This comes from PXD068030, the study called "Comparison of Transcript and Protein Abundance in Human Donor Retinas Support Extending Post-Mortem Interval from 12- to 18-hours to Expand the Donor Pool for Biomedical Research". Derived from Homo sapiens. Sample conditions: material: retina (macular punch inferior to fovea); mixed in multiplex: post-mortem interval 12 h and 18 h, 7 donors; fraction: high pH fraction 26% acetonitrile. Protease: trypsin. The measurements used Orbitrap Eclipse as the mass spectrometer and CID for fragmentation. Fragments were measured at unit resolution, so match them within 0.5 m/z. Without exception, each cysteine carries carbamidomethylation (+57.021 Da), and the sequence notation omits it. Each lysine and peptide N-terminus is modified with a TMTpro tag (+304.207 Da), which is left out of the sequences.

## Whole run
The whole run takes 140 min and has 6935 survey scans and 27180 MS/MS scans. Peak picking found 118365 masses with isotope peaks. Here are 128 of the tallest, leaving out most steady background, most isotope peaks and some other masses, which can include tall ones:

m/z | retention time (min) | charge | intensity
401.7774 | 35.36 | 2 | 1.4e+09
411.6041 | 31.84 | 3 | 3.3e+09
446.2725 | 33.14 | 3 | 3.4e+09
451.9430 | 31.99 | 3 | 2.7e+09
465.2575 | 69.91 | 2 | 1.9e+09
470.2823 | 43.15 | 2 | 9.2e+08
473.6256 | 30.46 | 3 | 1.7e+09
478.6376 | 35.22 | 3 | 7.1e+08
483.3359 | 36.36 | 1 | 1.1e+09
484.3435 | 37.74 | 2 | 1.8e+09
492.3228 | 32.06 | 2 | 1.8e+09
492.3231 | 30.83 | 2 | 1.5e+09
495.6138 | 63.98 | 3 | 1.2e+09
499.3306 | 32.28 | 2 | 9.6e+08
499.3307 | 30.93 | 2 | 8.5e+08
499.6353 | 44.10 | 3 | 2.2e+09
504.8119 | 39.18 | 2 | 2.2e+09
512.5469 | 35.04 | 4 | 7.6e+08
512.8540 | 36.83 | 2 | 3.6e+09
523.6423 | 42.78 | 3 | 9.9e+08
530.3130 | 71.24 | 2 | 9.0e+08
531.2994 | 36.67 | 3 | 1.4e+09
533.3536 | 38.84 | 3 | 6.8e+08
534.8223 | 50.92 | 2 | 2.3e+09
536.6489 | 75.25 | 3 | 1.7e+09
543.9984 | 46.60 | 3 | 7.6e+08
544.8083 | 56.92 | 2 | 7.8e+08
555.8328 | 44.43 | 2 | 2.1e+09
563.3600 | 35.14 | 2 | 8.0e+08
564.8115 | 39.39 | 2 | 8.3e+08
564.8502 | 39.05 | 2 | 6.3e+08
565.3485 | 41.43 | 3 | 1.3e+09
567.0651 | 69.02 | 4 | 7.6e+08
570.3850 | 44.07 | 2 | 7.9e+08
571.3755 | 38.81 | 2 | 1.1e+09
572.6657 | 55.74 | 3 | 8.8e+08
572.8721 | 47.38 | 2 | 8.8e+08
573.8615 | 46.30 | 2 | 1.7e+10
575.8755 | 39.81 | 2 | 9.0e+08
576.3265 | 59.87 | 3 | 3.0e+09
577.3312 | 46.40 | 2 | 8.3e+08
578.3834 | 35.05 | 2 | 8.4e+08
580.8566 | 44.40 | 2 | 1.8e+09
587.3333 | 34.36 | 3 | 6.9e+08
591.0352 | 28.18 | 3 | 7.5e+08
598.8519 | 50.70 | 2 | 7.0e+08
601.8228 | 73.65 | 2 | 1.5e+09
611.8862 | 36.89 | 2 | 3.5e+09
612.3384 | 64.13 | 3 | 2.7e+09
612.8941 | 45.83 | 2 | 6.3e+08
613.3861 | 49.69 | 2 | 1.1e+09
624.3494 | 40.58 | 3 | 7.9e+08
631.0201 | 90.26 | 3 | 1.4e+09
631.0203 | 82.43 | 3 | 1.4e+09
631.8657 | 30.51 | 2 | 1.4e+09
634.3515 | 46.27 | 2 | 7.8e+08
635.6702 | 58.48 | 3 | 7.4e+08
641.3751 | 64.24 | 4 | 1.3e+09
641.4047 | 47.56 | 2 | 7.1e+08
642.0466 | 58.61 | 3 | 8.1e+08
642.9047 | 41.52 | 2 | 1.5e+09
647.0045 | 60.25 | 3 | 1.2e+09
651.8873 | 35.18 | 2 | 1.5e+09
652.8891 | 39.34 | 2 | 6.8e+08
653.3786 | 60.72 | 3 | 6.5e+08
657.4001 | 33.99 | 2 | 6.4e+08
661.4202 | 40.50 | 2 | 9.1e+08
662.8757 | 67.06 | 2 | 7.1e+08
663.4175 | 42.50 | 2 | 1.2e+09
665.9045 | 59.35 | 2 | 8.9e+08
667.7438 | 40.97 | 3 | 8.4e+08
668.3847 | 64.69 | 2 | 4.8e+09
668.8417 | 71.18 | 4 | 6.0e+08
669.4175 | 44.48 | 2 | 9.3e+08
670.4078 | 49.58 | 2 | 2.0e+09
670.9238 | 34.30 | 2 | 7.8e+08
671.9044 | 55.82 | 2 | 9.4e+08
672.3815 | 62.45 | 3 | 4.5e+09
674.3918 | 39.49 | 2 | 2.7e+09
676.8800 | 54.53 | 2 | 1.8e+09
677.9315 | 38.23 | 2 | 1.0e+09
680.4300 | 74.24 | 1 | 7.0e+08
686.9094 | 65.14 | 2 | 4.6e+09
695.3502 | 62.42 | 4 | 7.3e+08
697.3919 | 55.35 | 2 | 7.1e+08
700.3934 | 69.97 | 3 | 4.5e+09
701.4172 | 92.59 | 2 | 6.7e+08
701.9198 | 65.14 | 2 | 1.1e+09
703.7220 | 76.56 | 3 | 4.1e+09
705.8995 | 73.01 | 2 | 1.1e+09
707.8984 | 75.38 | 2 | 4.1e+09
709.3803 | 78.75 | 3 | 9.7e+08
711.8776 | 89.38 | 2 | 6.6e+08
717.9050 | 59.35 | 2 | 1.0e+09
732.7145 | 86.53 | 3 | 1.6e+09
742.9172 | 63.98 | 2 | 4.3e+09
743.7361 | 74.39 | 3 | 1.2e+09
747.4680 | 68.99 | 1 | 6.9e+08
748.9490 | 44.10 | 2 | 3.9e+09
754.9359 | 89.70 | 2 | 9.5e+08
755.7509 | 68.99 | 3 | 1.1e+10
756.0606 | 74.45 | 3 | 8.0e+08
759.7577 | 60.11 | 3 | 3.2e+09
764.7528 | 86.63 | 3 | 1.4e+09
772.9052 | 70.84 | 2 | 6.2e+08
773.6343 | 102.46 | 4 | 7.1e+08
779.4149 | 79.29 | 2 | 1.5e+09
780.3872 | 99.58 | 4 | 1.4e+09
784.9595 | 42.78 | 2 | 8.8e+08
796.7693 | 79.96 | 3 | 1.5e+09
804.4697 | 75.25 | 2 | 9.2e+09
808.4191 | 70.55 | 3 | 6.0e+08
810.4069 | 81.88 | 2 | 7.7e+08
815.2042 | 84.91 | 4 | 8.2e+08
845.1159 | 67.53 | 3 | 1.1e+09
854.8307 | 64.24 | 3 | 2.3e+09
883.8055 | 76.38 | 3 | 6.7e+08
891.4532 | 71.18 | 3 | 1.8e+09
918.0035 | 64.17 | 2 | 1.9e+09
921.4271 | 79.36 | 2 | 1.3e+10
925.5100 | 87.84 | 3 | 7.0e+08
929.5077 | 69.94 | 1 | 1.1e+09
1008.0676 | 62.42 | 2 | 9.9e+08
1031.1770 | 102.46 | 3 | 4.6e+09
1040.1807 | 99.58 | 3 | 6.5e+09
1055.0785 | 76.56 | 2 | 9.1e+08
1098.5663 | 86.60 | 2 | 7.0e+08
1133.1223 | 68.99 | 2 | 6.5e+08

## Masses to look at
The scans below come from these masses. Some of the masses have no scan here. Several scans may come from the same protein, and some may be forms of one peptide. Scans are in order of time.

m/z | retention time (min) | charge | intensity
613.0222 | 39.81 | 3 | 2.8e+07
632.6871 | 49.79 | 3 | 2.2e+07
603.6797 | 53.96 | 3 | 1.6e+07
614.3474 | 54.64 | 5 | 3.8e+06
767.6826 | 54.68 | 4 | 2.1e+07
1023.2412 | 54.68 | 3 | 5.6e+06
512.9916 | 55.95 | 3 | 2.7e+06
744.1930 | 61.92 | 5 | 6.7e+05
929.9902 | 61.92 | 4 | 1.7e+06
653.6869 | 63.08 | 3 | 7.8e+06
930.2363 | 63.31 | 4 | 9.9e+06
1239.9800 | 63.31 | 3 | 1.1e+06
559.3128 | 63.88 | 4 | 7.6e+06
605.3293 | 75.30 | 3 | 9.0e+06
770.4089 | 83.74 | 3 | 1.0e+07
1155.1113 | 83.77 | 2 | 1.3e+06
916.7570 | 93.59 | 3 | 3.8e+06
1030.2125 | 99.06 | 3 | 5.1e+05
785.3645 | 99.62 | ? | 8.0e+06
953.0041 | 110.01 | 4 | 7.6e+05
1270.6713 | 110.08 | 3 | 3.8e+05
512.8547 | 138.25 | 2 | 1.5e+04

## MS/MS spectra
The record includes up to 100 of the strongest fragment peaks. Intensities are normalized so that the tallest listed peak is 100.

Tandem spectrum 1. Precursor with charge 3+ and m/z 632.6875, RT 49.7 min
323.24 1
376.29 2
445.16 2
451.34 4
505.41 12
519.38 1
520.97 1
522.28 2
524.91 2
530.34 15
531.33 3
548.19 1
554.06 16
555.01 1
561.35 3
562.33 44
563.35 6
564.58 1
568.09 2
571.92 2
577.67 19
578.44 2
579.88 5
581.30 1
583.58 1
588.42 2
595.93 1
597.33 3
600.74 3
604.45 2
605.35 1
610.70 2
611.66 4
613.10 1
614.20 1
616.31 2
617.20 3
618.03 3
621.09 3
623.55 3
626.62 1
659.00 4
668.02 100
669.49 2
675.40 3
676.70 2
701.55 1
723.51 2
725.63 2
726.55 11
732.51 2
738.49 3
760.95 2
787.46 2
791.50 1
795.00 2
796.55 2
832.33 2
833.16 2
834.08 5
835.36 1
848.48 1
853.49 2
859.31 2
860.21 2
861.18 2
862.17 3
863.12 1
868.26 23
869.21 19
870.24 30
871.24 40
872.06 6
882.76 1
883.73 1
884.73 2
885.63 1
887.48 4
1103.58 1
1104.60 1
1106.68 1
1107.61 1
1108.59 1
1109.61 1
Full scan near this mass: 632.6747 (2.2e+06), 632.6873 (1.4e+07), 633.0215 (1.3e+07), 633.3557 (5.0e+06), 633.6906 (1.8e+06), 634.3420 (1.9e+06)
Peptide call: AADLPDRDTWK (0.99)
Peak annotations:
| m/z | ion |
|---|---|
| 451.34 | y1 |
| 505.41 | y5^2 |
| 522.28 | b7^2 |
| 554.06 | y6-H2O^2 |
| 562.33 | b3 |
| 563.35 | b3 isotope |
| 579.88 | b8^2 |
| 668.02 | y8^2 |
| 675.40 | b4 |
| 723.51 | b10^2 |
| 738.49 | y3 |
| 853.49 | y4 |
| 887.48 | b6 |

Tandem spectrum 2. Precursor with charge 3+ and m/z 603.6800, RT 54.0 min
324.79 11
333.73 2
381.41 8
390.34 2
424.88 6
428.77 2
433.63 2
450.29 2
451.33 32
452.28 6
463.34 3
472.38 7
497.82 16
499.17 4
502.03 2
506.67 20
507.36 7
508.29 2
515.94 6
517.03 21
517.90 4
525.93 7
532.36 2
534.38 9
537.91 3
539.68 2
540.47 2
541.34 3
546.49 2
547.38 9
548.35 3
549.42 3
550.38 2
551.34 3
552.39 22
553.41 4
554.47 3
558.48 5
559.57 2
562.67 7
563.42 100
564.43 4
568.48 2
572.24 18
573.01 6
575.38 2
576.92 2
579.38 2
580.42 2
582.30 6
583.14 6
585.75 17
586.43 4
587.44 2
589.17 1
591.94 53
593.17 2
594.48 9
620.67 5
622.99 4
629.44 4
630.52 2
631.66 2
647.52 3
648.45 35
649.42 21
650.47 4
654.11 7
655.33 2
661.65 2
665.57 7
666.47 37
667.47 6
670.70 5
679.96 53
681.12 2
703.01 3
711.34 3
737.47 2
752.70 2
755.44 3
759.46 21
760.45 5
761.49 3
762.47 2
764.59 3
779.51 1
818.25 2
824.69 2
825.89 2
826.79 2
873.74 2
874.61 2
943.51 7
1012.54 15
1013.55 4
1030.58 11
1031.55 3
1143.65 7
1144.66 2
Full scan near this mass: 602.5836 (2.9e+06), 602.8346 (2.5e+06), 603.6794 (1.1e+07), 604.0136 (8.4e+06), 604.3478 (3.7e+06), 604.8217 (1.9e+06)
Peptide call: EIPDPSSINTK (0.99)
Peak annotations:
| m/z | ion |
|---|---|
| 451.33 | y1 |
| 452.28 | y1 isotope |
| 517.03 | y7-H2O^2 |
| 525.93 | y7^2 |
| 534.38 | y2-H2O |
| 547.38 | b2 |
| 548.35 | b2 isotope |
| 552.39 | y2 |
| 553.41 | y2 isotope |
| 563.42 | b8-H2O^2 |
| 572.24 | b8^2 |
| 648.45 | y3-H2O |
| 666.47 | y3 |
| 667.47 | y3 isotope |
| 679.96 | b10^2 |
| 759.46 | b4 |
| 760.45 | b4 isotope |
| 943.51 | b6 |
| 1012.54 | b7-H2O |
| 1013.55 | b7-H2O isotope |
| 1030.58 | b7 |
| 1031.55 | b7 isotope |
| 1143.65 | b8 |
| 1144.66 | b8 isotope |

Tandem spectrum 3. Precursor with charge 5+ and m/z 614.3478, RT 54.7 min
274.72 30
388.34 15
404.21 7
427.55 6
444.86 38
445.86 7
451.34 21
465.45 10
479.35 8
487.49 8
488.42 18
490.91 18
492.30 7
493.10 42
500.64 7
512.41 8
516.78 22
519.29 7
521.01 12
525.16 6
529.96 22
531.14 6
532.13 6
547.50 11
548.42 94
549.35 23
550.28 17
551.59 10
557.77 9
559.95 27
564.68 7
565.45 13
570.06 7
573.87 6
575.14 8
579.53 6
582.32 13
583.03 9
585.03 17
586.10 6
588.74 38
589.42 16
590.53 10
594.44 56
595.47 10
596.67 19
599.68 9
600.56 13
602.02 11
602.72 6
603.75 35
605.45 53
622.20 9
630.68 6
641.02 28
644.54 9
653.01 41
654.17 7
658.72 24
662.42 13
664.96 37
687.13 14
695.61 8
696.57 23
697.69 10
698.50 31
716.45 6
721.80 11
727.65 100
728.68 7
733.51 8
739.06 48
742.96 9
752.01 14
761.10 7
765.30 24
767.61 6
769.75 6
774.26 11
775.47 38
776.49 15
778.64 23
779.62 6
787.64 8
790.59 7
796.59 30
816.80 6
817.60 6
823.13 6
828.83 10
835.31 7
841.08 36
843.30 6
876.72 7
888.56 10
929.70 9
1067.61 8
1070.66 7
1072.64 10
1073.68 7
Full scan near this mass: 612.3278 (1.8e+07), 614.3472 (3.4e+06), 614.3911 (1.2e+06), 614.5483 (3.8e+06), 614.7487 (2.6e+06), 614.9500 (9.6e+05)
Peptide call: VADGQISTEVSEAPVANDKPK (0.99)
Peak annotations:
| m/z | ion |
|---|---|
| 274.72 | y2^2 |
| 404.21 | b1 |
| 451.34 | y1 |
| 490.91 | y3^2 |
| 548.42 | y2 |
| 549.35 | y2 isotope |
| 559.95 | y10^3 |
| 588.74 | y11^3 |
| 605.45 | y5^2 |
| 641.02 | y6^2 |
| 653.01 | b10^2 |
| 664.96 | y13^3 |
| 696.57 | b11^2 |
| 698.50 | y14^3 |
| 727.65 | y15^3 |
| 739.06 | y8^2 |
| 752.01 | b12-H2O^2 |
| 761.10 | b12^2 |
| 775.47 | b5 |
| 776.49 | b5 isotope |
| 796.59 | b13^2 |
| 888.56 | b6 |

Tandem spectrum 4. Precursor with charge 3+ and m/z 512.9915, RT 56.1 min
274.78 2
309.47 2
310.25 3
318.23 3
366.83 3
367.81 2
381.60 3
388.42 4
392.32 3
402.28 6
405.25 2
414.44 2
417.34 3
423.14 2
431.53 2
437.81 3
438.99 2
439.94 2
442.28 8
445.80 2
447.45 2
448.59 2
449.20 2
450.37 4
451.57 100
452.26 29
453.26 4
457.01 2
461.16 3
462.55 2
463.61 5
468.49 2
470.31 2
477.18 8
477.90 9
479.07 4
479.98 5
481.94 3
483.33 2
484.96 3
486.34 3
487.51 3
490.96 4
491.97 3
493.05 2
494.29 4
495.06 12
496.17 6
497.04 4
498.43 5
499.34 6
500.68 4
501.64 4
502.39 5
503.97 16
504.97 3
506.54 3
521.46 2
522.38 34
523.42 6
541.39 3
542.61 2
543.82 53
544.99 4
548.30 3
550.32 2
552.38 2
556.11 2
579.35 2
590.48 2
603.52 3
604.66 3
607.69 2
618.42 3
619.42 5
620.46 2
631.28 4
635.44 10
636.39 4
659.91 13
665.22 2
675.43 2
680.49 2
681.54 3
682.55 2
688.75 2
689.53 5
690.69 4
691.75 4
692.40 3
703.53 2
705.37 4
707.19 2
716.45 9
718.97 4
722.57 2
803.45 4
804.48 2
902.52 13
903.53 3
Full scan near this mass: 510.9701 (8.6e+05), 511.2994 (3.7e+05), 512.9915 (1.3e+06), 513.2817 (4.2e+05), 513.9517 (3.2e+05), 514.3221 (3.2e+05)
Peptide call: no peptide assigned

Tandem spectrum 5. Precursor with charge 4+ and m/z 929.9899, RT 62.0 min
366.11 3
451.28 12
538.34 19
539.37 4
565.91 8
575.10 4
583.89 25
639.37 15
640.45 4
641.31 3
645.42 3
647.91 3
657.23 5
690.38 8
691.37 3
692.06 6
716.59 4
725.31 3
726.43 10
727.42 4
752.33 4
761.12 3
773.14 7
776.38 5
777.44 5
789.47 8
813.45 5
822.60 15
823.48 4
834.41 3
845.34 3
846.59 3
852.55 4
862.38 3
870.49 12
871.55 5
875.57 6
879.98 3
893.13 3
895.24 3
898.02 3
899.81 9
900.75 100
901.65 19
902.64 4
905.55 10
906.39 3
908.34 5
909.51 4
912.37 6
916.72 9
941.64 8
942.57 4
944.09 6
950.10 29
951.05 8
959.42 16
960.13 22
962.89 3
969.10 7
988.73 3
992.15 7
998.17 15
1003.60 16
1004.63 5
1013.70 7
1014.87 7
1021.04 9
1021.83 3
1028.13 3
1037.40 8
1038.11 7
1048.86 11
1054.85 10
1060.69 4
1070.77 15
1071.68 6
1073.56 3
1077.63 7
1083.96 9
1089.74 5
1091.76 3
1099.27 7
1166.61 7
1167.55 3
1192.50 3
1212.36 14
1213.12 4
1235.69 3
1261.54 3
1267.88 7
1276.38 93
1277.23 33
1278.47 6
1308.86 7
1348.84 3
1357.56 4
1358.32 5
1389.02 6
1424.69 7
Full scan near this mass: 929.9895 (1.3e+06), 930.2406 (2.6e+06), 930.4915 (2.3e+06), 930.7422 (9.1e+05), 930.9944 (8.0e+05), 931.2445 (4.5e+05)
Peptide call: IQVMVQPSEDIVRPENGPEQPQAGSSTSK (0.99)
Peak annotations:
| m/z | ion |
|---|---|
| 451.28 | y1 |
| 538.34 | y2 |
| 539.37 | y2 isotope |
| 583.89 | y9^2 |
| 639.37 | y3 |
| 640.45 | y3 isotope |
| 645.42 | b3 |
| 726.43 | y4 |
| 727.42 | y4 isotope |
| 776.38 | b4 |
| 789.47 | y13^2 |
| 813.45 | y5 |
| 822.60 | b12^2 |
| 846.59 | y14^2 |
| 870.49 | y6 |
| 871.55 | y6 isotope |
| 875.57 | b5 |
| 900.75 | b13^2 |
| 905.55 | y23^3 |
| 941.64 | y7 |
| 942.57 | y7 isotope |
| 959.42 | y16^2 |
| 1003.60 | b6 |
| 1004.63 | b6 isotope |
| 1037.40 | y17^2 |
| 1070.77 | b16^2 |
| 1166.61 | y9 |
| 1167.55 | y9 isotope |
| 1212.36 | b19^2 |
| 1276.38 | b20^2 |

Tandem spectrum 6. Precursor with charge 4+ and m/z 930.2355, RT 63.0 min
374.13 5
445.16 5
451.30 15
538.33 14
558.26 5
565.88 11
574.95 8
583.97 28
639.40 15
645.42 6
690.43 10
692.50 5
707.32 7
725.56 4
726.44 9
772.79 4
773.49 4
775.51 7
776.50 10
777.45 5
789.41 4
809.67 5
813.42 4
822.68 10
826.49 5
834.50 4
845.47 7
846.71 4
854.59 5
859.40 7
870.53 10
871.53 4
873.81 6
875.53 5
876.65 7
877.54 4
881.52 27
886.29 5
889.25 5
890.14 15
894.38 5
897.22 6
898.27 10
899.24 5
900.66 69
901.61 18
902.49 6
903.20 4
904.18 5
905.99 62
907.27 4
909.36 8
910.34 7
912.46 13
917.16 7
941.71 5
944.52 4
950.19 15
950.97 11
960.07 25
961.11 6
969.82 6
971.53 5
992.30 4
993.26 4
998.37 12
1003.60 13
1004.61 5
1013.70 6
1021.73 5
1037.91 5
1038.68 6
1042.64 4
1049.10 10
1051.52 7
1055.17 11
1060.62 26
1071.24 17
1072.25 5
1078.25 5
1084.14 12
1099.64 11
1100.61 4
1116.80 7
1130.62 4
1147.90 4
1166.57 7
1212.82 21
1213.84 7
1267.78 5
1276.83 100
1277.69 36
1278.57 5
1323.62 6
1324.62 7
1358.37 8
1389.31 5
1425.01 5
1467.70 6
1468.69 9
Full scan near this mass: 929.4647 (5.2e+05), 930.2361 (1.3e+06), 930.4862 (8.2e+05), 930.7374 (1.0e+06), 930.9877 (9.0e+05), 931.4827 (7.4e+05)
Compared with scan 5, this peptide measures about 0.98 Da heavier. Recurring here: that scan's y2, y3, y4, y5, y6, y9, y9^2 and y23^3.
Peptide call: IQVMVQPSEDIVRPEN(+0.98)GPEQPQAGSSTSK (0.95)
Peak annotations:
| m/z | ion |
|---|---|
| 451.30 | y1 |
| 538.33 | y2 |
| 583.97 | y9^2 |
| 639.40 | y3 |
| 645.42 | b3 |
| 726.44 | y4 |
| 776.50 | b4 |
| 777.45 | b4 isotope |
| 813.42 | y5 |
| 822.68 | b12^2 |
| 870.53 | y6 |
| 871.53 | y6 isotope |
| 875.53 | b5 |
| 900.66 | b13^2 |
| 905.99 | y23^3 |
| 960.07 | y16^2 |
| 1003.60 | b6 |
| 1004.61 | b6 isotope |
| 1013.70 | b15^2 |
| 1051.52 | y8-H2O |
| 1071.24 | b16^2 |
| 1099.64 | b17^2 |
| 1166.57 | y9 |
| 1212.82 | b19^2 |
| 1276.83 | b20^2 |
| 1358.37 | y23^2 |
| 1389.31 | b22^2 |

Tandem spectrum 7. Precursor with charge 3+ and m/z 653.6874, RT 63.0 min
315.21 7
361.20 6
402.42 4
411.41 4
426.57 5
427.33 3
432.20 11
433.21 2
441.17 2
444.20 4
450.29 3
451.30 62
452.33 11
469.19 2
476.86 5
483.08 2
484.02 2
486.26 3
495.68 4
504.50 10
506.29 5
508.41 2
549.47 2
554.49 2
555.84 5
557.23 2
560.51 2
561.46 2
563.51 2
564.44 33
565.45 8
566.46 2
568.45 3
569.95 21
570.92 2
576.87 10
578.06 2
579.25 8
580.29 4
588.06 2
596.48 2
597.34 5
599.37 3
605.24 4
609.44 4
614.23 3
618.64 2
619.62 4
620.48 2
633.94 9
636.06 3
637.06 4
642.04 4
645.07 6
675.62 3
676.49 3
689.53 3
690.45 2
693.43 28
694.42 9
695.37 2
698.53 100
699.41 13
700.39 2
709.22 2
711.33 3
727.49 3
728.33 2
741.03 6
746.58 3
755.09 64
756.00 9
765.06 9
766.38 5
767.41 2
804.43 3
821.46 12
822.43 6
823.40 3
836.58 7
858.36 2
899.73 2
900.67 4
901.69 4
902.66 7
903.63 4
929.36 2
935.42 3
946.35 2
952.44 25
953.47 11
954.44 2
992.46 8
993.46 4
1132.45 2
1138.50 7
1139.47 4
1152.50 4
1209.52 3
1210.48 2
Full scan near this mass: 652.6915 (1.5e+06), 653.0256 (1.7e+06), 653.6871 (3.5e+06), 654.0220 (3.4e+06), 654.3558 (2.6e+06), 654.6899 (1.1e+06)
Peptide call: SNPYGEWQEIK (0.99)
Peak annotations:
| m/z | ion |
|---|---|
| 451.30 | y1 |
| 452.33 | y1 isotope |
| 504.50 | y5^2 |
| 506.29 | b2 |
| 564.44 | y2 |
| 565.45 | y2 isotope |
| 569.95 | b7^2 |
| 597.34 | y7^2 |
| 633.94 | b8^2 |
| 693.43 | y3 |
| 694.42 | y3 isotope |
| 698.53 | b9^2 |
| 755.09 | b10^2 |
| 766.38 | b4 |
| 767.41 | b4 isotope |
| 804.43 | y4-NH3 |
| 821.46 | y4 |
| 822.43 | y4 isotope |
| 952.44 | b6 |
| 953.47 | b6 isotope |
| 1138.50 | b7 |
| 1139.47 | b7 isotope |

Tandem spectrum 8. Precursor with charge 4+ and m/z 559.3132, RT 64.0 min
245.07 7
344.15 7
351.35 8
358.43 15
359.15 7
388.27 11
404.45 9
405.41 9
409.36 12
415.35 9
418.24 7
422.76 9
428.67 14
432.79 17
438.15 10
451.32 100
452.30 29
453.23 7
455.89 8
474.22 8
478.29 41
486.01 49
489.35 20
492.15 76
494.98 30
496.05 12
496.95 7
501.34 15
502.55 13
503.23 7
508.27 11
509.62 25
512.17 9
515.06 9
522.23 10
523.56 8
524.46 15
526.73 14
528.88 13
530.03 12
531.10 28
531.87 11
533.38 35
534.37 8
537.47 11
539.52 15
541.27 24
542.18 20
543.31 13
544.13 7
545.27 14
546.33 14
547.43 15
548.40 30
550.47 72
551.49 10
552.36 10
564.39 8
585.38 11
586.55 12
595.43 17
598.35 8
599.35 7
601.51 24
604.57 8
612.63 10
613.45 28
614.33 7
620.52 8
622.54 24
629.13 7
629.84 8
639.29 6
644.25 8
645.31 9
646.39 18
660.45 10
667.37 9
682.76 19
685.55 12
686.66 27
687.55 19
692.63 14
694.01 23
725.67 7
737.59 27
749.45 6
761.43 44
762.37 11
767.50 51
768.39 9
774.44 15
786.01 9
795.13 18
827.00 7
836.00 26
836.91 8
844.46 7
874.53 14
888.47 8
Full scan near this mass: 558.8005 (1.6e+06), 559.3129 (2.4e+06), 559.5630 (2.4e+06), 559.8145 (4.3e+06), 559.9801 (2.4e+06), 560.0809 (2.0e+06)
Peptide call: IDLDTEEHIYHLK (0.99)
Peak annotations:
| m/z | ion |
|---|---|
| 351.35 | y3^2 |
| 418.24 | b1 |
| 451.32 | y1 |
| 452.30 | y1 isotope |
| 492.15 | y9^3 |
| 533.38 | b2 |
| 534.37 | b2 isotope |
| 564.39 | y2 |
| 622.54 | y7^2 |
| 646.39 | b3 |
| 737.59 | y9^2 |
| 761.43 | b4 |
| 762.37 | b4 isotope |
| 767.50 | b10^2 |
| 795.13 | y10^2 |
| 836.00 | b11^2 |
| 844.46 | b5-H2O |

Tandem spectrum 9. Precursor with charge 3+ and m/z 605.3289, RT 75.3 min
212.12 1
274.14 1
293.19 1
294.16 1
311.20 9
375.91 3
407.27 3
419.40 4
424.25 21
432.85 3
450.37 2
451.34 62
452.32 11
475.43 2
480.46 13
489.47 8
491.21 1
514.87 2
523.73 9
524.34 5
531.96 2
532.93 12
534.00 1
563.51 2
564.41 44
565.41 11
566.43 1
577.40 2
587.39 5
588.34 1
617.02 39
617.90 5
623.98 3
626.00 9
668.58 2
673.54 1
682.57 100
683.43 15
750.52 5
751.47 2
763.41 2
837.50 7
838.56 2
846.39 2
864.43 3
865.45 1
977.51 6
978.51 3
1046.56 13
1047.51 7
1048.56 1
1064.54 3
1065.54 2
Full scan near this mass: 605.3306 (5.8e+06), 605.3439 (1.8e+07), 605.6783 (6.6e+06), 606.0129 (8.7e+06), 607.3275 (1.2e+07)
Peptide call: SSSPSRSAADIYIR (0.90)
Peak annotations:
| m/z | ion |
|---|---|
| 451.34 | y3 |
| 452.32 | y3 isotope |
| 523.73 | b8-H2O^2 or y9-H2O^2 |
| 532.93 | y9^2 or b8^2 |
| 564.41 | y4 |
| 565.41 | y4 isotope |
| 617.02 | b10-H2O^2 |
| 626.00 | b10^2 |
| 682.57 | b11^2 |
| 1046.56 | b8-H2O or y9-H2O |

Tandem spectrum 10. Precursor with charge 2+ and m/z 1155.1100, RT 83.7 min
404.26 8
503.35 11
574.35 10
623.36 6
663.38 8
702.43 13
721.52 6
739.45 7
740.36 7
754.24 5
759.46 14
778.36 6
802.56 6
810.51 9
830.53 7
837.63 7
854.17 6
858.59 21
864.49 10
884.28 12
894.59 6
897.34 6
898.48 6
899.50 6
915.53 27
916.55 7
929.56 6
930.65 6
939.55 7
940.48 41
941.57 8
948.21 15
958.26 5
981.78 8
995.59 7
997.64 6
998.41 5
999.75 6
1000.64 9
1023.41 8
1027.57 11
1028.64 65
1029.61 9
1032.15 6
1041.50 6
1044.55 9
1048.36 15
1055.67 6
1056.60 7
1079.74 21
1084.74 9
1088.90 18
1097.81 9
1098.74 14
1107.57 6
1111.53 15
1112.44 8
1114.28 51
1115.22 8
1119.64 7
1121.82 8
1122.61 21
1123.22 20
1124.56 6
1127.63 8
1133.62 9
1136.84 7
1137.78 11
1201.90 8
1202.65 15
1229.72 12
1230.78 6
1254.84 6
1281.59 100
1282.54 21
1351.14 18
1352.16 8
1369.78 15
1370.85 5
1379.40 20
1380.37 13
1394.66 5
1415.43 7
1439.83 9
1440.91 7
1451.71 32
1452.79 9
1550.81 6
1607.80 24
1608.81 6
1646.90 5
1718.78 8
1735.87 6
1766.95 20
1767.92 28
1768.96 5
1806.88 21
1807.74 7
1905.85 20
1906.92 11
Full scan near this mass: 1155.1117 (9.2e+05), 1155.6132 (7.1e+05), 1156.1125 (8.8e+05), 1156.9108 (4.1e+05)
Peptide call: VVAQGVGIPEDSIFTMADR (0.99)
Peak annotations:
| m/z | ion |
|---|---|
| 404.26 | b1 |
| 503.35 | b2 |
| 574.35 | b3 |
| 702.43 | b4 |
| 740.36 | y6 |
| 759.46 | b5 |
| 830.53 | a6 |
| 858.59 | b6 |
| 898.48 | b7-NH3 |
| 915.53 | b7 |
| 916.55 | b7 isotope |
| 940.48 | y8 |
| 941.57 | y8 isotope |
| 1000.64 | a8 |
| 1028.64 | b8 |
| 1029.61 | b8 isotope |
| 1254.84 | b10 |
| 1281.59 | y11 |
| 1282.54 | y11 isotope |
| 1369.78 | b11 |
| 1370.85 | b11 isotope |
| 1394.66 | y12 |
| 1439.83 | b12-NH3 |
| 1440.91 | b12-NH3 isotope |
| 1451.71 | y13 |
| 1452.79 | y13 isotope |
| 1550.81 | y14 |
| 1607.80 | y15 |
| 1608.81 | y15 isotope |
| 1718.78 | y16-NH3 |
| 1735.87 | y16 |
| 1806.88 | y17 |
| 1807.74 | y17 isotope |
| 1905.85 | y18 |
| 1906.92 | y18 isotope |

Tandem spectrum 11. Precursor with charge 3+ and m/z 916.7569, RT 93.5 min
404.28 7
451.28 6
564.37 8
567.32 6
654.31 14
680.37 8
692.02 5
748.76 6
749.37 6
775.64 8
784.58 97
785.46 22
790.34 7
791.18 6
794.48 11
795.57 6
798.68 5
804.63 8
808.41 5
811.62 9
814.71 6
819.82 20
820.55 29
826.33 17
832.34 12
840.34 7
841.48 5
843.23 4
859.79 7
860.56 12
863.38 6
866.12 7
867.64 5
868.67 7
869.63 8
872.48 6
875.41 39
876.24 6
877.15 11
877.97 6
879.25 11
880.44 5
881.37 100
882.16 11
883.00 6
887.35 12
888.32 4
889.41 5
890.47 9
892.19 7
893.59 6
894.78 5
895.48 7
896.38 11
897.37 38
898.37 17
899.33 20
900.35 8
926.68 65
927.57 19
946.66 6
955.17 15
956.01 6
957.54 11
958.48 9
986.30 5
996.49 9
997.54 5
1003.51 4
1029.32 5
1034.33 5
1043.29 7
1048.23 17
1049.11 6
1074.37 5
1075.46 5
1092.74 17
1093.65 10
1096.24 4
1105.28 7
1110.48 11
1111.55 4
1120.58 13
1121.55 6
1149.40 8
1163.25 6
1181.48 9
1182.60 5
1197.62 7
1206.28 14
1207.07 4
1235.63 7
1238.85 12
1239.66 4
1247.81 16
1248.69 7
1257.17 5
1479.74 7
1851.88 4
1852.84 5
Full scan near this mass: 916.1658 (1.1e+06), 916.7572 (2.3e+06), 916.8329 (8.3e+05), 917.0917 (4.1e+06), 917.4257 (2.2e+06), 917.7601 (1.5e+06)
Peptide call: VYINYYDM(+15.99)NAANVGWN(+0.98)NSTFA (0.45) / VYINYYDM(+15.99)NAANVGWNN(+0.98)STFA (0.45)
Peak annotations, taking the likeliest candidate:
| m/z | ion |
|---|---|
| 404.28 | b1 |
| 567.32 | b2 |
| 654.31 | y6 |
| 680.37 | b3 |
| 775.64 | b10-H2O^2 |
| 784.58 | b10^2 |
| 794.48 | b4 |
| 795.57 | b4 isotope |
| 819.82 | b11^2 |
| 840.34 | y7 |
| 877.15 | b12^2 |
| 879.25 | y8-H2O |
| 897.37 | y8 |
| 898.37 | y8 isotope |
| 926.68 | b13^2 |
| 955.17 | b14^2 |
| 957.54 | b5 |
| 996.49 | y9 |
| 997.54 | y9 isotope |
| 1048.23 | b15^2 |
| 1110.48 | y10 |
| 1111.55 | y10 isotope |
| 1120.58 | b6 |
| 1121.55 | b6 isotope |
| 1181.48 | y11 |
| 1182.60 | y11 isotope |
| 1206.28 | b18^2 |
| 1235.63 | b7 |
| 1247.81 | b19-H2O^2 |
| 1479.74 | b9-NH3 |
| 1851.88 | b13 |
| 1852.84 | b13 isotope |

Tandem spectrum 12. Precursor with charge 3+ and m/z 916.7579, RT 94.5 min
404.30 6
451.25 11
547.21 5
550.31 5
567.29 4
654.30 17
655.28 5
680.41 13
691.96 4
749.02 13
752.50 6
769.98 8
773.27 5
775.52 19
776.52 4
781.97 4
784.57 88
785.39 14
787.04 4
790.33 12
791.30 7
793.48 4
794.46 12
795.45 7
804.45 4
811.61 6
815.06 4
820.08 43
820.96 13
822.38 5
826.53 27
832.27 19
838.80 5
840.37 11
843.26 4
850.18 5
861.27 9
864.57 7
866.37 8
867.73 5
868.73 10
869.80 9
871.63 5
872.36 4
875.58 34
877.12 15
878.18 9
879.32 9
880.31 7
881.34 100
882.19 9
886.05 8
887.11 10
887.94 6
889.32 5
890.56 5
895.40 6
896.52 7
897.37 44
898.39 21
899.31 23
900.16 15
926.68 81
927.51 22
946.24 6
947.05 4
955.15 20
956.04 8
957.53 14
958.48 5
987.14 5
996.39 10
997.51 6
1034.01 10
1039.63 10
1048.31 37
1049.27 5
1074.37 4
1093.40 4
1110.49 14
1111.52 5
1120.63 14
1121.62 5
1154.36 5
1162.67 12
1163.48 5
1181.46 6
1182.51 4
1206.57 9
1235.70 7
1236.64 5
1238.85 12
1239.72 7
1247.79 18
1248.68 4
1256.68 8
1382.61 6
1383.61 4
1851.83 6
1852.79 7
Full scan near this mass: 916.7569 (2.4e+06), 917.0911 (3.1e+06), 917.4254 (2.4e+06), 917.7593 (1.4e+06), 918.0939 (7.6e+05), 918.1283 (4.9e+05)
Peptide call: VYINYYDM(+15.99)NAANVGWNN(+0.98)STFA (0.50) / VYINYYDM(+15.99)NAANVGWN(+0.98)NSTFA (0.35)
Peak annotations, taking the likeliest candidate:
| m/z | ion |
|---|---|
| 404.30 | b1 |
| 567.29 | b2 |
| 654.30 | y6 |
| 655.28 | y6 isotope |
| 680.41 | b3 |
| 749.02 | b9^2 |
| 775.52 | b10-H2O^2 |
| 784.57 | b10^2 |
| 794.46 | b4 |
| 795.45 | b4 isotope |
| 820.08 | b11^2 |
| 822.38 | y7-H2O |
| 840.37 | y7 |
| 877.12 | b12^2 |
| 897.37 | y8 |
| 898.39 | y8 isotope |
| 926.68 | b13^2 |
| 955.15 | b14^2 |
| 957.53 | b5 |
| 958.48 | b5 isotope |
| 996.39 | y9 |
| 997.51 | y9 isotope |
| 1048.31 | b15^2 |
| 1110.49 | y10 |
| 1111.52 | y10 isotope |
| 1120.63 | b6 |
| 1121.62 | b6 isotope |
| 1162.67 | b17^2 |
| 1181.46 | y11 |
| 1182.51 | y11 isotope |
| 1235.70 | b7 |
| 1236.64 | b7 isotope |
| 1247.79 | b19-H2O^2 |
| 1256.68 | b19^2 |
| 1382.61 | b8 |
| 1383.61 | b8 isotope |
| 1851.83 | b13 |
| 1852.79 | b13 isotope |

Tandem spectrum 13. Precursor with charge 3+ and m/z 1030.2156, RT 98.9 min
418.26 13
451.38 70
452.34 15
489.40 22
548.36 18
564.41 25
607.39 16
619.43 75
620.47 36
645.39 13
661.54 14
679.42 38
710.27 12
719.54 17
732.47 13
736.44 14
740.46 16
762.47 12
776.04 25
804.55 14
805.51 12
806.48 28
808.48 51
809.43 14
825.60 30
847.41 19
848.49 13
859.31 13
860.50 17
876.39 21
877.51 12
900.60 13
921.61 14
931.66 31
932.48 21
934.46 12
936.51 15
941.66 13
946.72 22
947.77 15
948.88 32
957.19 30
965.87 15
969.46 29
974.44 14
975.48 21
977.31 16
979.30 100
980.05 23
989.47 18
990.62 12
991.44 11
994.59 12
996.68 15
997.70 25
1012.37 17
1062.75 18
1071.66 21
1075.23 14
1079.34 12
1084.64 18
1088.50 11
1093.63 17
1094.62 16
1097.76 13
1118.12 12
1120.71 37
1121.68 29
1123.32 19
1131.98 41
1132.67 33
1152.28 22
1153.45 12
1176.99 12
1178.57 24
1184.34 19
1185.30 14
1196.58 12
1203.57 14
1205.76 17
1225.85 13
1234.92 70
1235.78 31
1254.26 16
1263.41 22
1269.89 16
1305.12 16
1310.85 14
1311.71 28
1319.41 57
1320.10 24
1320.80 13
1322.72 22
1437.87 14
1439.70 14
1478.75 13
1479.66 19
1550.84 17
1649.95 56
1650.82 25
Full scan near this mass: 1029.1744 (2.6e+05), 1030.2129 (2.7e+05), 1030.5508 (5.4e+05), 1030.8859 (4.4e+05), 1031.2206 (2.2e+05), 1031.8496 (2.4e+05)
Peptide call: AGVLSQADYLN(+0.98)LVQCETLEDLK (0.95)
Peak annotations:
| m/z | ion |
|---|---|
| 451.38 | y1 |
| 452.34 | y1 isotope |
| 564.41 | y2 |
| 645.39 | b4 |
| 679.42 | y3 |
| 719.54 | b11^2 |
| 732.47 | b5 |
| 776.04 | b12^2 |
| 808.48 | y4 |
| 809.43 | y4 isotope |
| 825.60 | b13^2 |
| 860.50 | b6 |
| 921.61 | y5 |
| 931.66 | b7 |
| 932.48 | b7 isotope |
| 969.46 | b15^2 |
| 1084.64 | b17^2 |
| 1205.76 | b19^2 |
| 1254.26 | b20-H2O^2 |
| 1263.41 | b20^2 |
| 1310.85 | b21-H2O^2 |
| 1311.71 | y8 |
| 1322.72 | b10 |
| 1437.87 | b11 |
| 1439.70 | y9 |
| 1550.84 | b12 |
| 1649.95 | b13 |
| 1650.82 | b13 isotope |

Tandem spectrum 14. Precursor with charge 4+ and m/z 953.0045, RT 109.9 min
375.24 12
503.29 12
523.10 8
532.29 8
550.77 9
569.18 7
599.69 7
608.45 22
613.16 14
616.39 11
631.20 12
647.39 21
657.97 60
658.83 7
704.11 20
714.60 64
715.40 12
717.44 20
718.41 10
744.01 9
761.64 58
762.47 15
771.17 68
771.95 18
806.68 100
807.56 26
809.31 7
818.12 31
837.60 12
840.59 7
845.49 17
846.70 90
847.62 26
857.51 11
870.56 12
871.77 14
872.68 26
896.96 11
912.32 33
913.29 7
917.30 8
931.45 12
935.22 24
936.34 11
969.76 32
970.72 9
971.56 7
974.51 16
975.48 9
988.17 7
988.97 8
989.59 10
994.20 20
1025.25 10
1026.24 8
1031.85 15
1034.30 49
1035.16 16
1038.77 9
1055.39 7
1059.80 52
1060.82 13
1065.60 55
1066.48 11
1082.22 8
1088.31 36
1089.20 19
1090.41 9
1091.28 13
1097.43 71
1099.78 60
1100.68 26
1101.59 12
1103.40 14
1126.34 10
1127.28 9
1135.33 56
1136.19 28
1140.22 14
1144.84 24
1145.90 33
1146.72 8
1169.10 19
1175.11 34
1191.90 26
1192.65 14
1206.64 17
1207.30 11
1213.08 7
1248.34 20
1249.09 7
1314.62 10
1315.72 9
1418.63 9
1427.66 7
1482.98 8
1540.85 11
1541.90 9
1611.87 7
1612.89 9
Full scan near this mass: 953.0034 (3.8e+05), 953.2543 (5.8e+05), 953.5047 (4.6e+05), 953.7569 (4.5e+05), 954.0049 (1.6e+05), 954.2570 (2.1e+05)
Peptide call: QVDPLNEDVLLAMEDMGLDKEQTLQSLR (0.99)
Peak annotations:
| m/z | ion |
|---|---|
| 375.24 | y3 |
| 503.29 | y4 |
| 532.29 | b2 |
| 616.39 | y5 |
| 647.39 | b3 |
| 657.97 | b9^2 |
| 704.11 | y9^2 |
| 714.60 | b10^2 |
| 717.44 | y6 |
| 718.41 | y6 isotope |
| 761.64 | y10^2 |
| 771.17 | b11^2 |
| 806.68 | b12^2 |
| 818.12 | y11^2 |
| 840.59 | b5-NH3 |
| 845.49 | y7 |
| 846.70 | y12^2 |
| 857.51 | b5 |
| 912.32 | y13^2 |
| 969.76 | y14^2 |
| 974.51 | y8 |
| 975.48 | y8 isotope |
| 994.20 | b15^2 |
| 1034.30 | y15^2 |
| 1059.80 | b16^2 |
| 1088.31 | b17^2 |
| 1099.78 | y16^2 |
| 1135.33 | y17^2 |
| 1144.84 | b18^2 |
| 1191.90 | y18^2 |
| 1248.34 | y19^2 |
| 1314.62 | b9 |
| 1315.72 | b9 isotope |
| 1418.63 | b20^2 |
| 1427.66 | b10 |
| 1482.98 | b21^2 |
| 1540.85 | b11 |
| 1541.90 | b11 isotope |
| 1611.87 | b12 |

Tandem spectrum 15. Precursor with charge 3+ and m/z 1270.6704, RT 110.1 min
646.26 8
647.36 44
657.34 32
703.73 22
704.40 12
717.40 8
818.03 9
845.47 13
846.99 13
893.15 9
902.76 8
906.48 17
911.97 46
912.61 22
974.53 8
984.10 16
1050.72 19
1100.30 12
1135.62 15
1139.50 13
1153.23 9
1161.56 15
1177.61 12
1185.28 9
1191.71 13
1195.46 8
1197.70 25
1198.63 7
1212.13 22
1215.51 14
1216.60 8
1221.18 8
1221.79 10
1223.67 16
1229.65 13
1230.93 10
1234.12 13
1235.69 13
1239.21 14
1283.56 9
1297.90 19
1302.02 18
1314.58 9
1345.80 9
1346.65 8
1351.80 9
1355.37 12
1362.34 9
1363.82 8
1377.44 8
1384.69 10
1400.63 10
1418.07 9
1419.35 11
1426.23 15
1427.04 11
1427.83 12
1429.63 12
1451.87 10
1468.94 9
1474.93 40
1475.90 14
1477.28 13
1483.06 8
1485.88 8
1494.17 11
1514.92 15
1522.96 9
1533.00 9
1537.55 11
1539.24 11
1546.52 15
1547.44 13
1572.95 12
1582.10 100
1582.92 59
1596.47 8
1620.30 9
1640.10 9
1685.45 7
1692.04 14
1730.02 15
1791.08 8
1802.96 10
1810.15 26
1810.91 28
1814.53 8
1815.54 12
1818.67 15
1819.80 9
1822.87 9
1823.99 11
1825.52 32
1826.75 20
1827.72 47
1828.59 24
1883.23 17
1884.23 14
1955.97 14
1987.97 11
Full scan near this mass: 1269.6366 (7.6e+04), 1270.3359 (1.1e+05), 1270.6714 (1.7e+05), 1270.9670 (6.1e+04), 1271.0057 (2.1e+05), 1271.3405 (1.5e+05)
Peptide call: QVDPLNEDVLLAMEDMGLDKEQTLQSLR picked at isotope +1 (0.98)
Peak annotations:
| m/z | ion |
|---|---|
| 647.36 | b3 |
| 717.40 | y6 |
| 818.03 | y11^2 |
| 845.47 | y7 |
| 911.97 | y13^2 |
| 974.53 | y8 |
| 1050.72 | b16-H2O^2 |
| 1191.71 | y18^2 |
| 1197.70 | b8-H2O |
| 1215.51 | b8 |
| 1216.60 | b8 isotope |
| 1297.90 | y20^2 |
| 1314.58 | b9 |
| 1355.37 | y21^2 |
| 1427.83 | b10 |
| 1483.06 | b21^2 |
| 1582.10 | y25^2 |
| 1692.04 | y12 |
| 1822.87 | y13 |
| 1823.99 | y13 isotope |

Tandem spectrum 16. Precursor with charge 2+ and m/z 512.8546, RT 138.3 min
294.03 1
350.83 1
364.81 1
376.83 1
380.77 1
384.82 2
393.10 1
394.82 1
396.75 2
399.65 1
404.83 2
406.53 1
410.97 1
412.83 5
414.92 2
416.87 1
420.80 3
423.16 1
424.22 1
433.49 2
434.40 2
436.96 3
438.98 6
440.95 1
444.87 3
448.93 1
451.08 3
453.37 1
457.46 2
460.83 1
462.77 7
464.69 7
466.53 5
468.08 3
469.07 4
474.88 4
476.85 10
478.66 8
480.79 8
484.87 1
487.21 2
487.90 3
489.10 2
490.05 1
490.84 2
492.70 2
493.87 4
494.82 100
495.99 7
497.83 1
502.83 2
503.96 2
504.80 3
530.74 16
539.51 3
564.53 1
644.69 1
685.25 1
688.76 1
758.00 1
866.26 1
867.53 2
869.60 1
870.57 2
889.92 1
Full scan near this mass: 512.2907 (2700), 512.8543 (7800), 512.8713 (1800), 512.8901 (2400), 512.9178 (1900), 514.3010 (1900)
Peptide call: unknown

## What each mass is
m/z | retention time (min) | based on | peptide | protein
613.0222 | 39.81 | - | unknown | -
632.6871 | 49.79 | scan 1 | AADLPDRDTWK | SLC6A1
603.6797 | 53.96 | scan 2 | EIPDPSSINTK | ATP2B2
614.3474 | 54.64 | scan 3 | VADGQISTEVSEAPVANDKPK | SLC6A1
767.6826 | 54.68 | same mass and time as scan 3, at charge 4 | VADGQISTEVSEAPVANDKPK | SLC6A1
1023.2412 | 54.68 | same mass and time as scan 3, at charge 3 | VADGQISTEVSEAPVANDKPK | SLC6A1
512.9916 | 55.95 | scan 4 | unknown | -
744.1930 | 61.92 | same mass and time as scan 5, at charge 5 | IQVMVQPSEDIVRPENGPEQPQAGSSTSK | SLC6A1
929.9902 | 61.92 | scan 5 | IQVMVQPSEDIVRPENGPEQPQAGSSTSK | SLC6A1
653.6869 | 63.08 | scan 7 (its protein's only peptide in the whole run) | SNPYGEWQEIK | WBP4 (rests on one peptide)
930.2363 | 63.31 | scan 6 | IQVMVQPSEDIVRPEN(+0.98)GPEQPQAGSSTSK | SLC6A1
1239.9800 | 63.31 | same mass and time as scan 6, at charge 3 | IQVMVQPSEDIVRPEN(+0.98)GPEQPQAGSSTSK | SLC6A1
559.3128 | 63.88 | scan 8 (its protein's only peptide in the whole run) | IDLDTEEHIYHLK | OSBPL6 (or a close relative) (rests on one peptide)
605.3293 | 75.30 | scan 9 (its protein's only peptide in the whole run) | SSSPSRSAADIYIR | HELZ2 (rests on one peptide)
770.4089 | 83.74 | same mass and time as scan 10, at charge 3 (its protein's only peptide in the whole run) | VVAQGVGIPEDSIFTMADR | AMBP (rests on one peptide)
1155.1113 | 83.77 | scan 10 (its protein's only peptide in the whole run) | VVAQGVGIPEDSIFTMADR | AMBP (rests on one peptide)
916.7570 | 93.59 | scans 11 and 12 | VYINYYDM(+15.99)NAANVGWNN(+0.98)STFA (site uncertain) | MIF
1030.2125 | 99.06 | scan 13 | AGVLSQADYLN(+0.98)LVQCETLEDLK | ATP6V0D1
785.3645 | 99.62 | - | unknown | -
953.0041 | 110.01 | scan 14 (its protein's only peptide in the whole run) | QVDPLNEDVLLAMEDMGLDKEQTLQSLR | SIK3 (rests on one peptide)
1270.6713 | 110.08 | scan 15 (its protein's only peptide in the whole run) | QVDPLNEDVLLAMEDMGLDKEQTLQSLR picked at isotope +1 | SIK3 (rests on one peptide)
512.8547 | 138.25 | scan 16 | unknown | -

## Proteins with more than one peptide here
- Scans 1, 3, 5 and 6: 3 peptides of Sodium- and chloride-dependent GABA transporter 1 (SLC6A1, P30531). These scans cover residues 8-28, 38-48 and 567-595 of its 599 residues.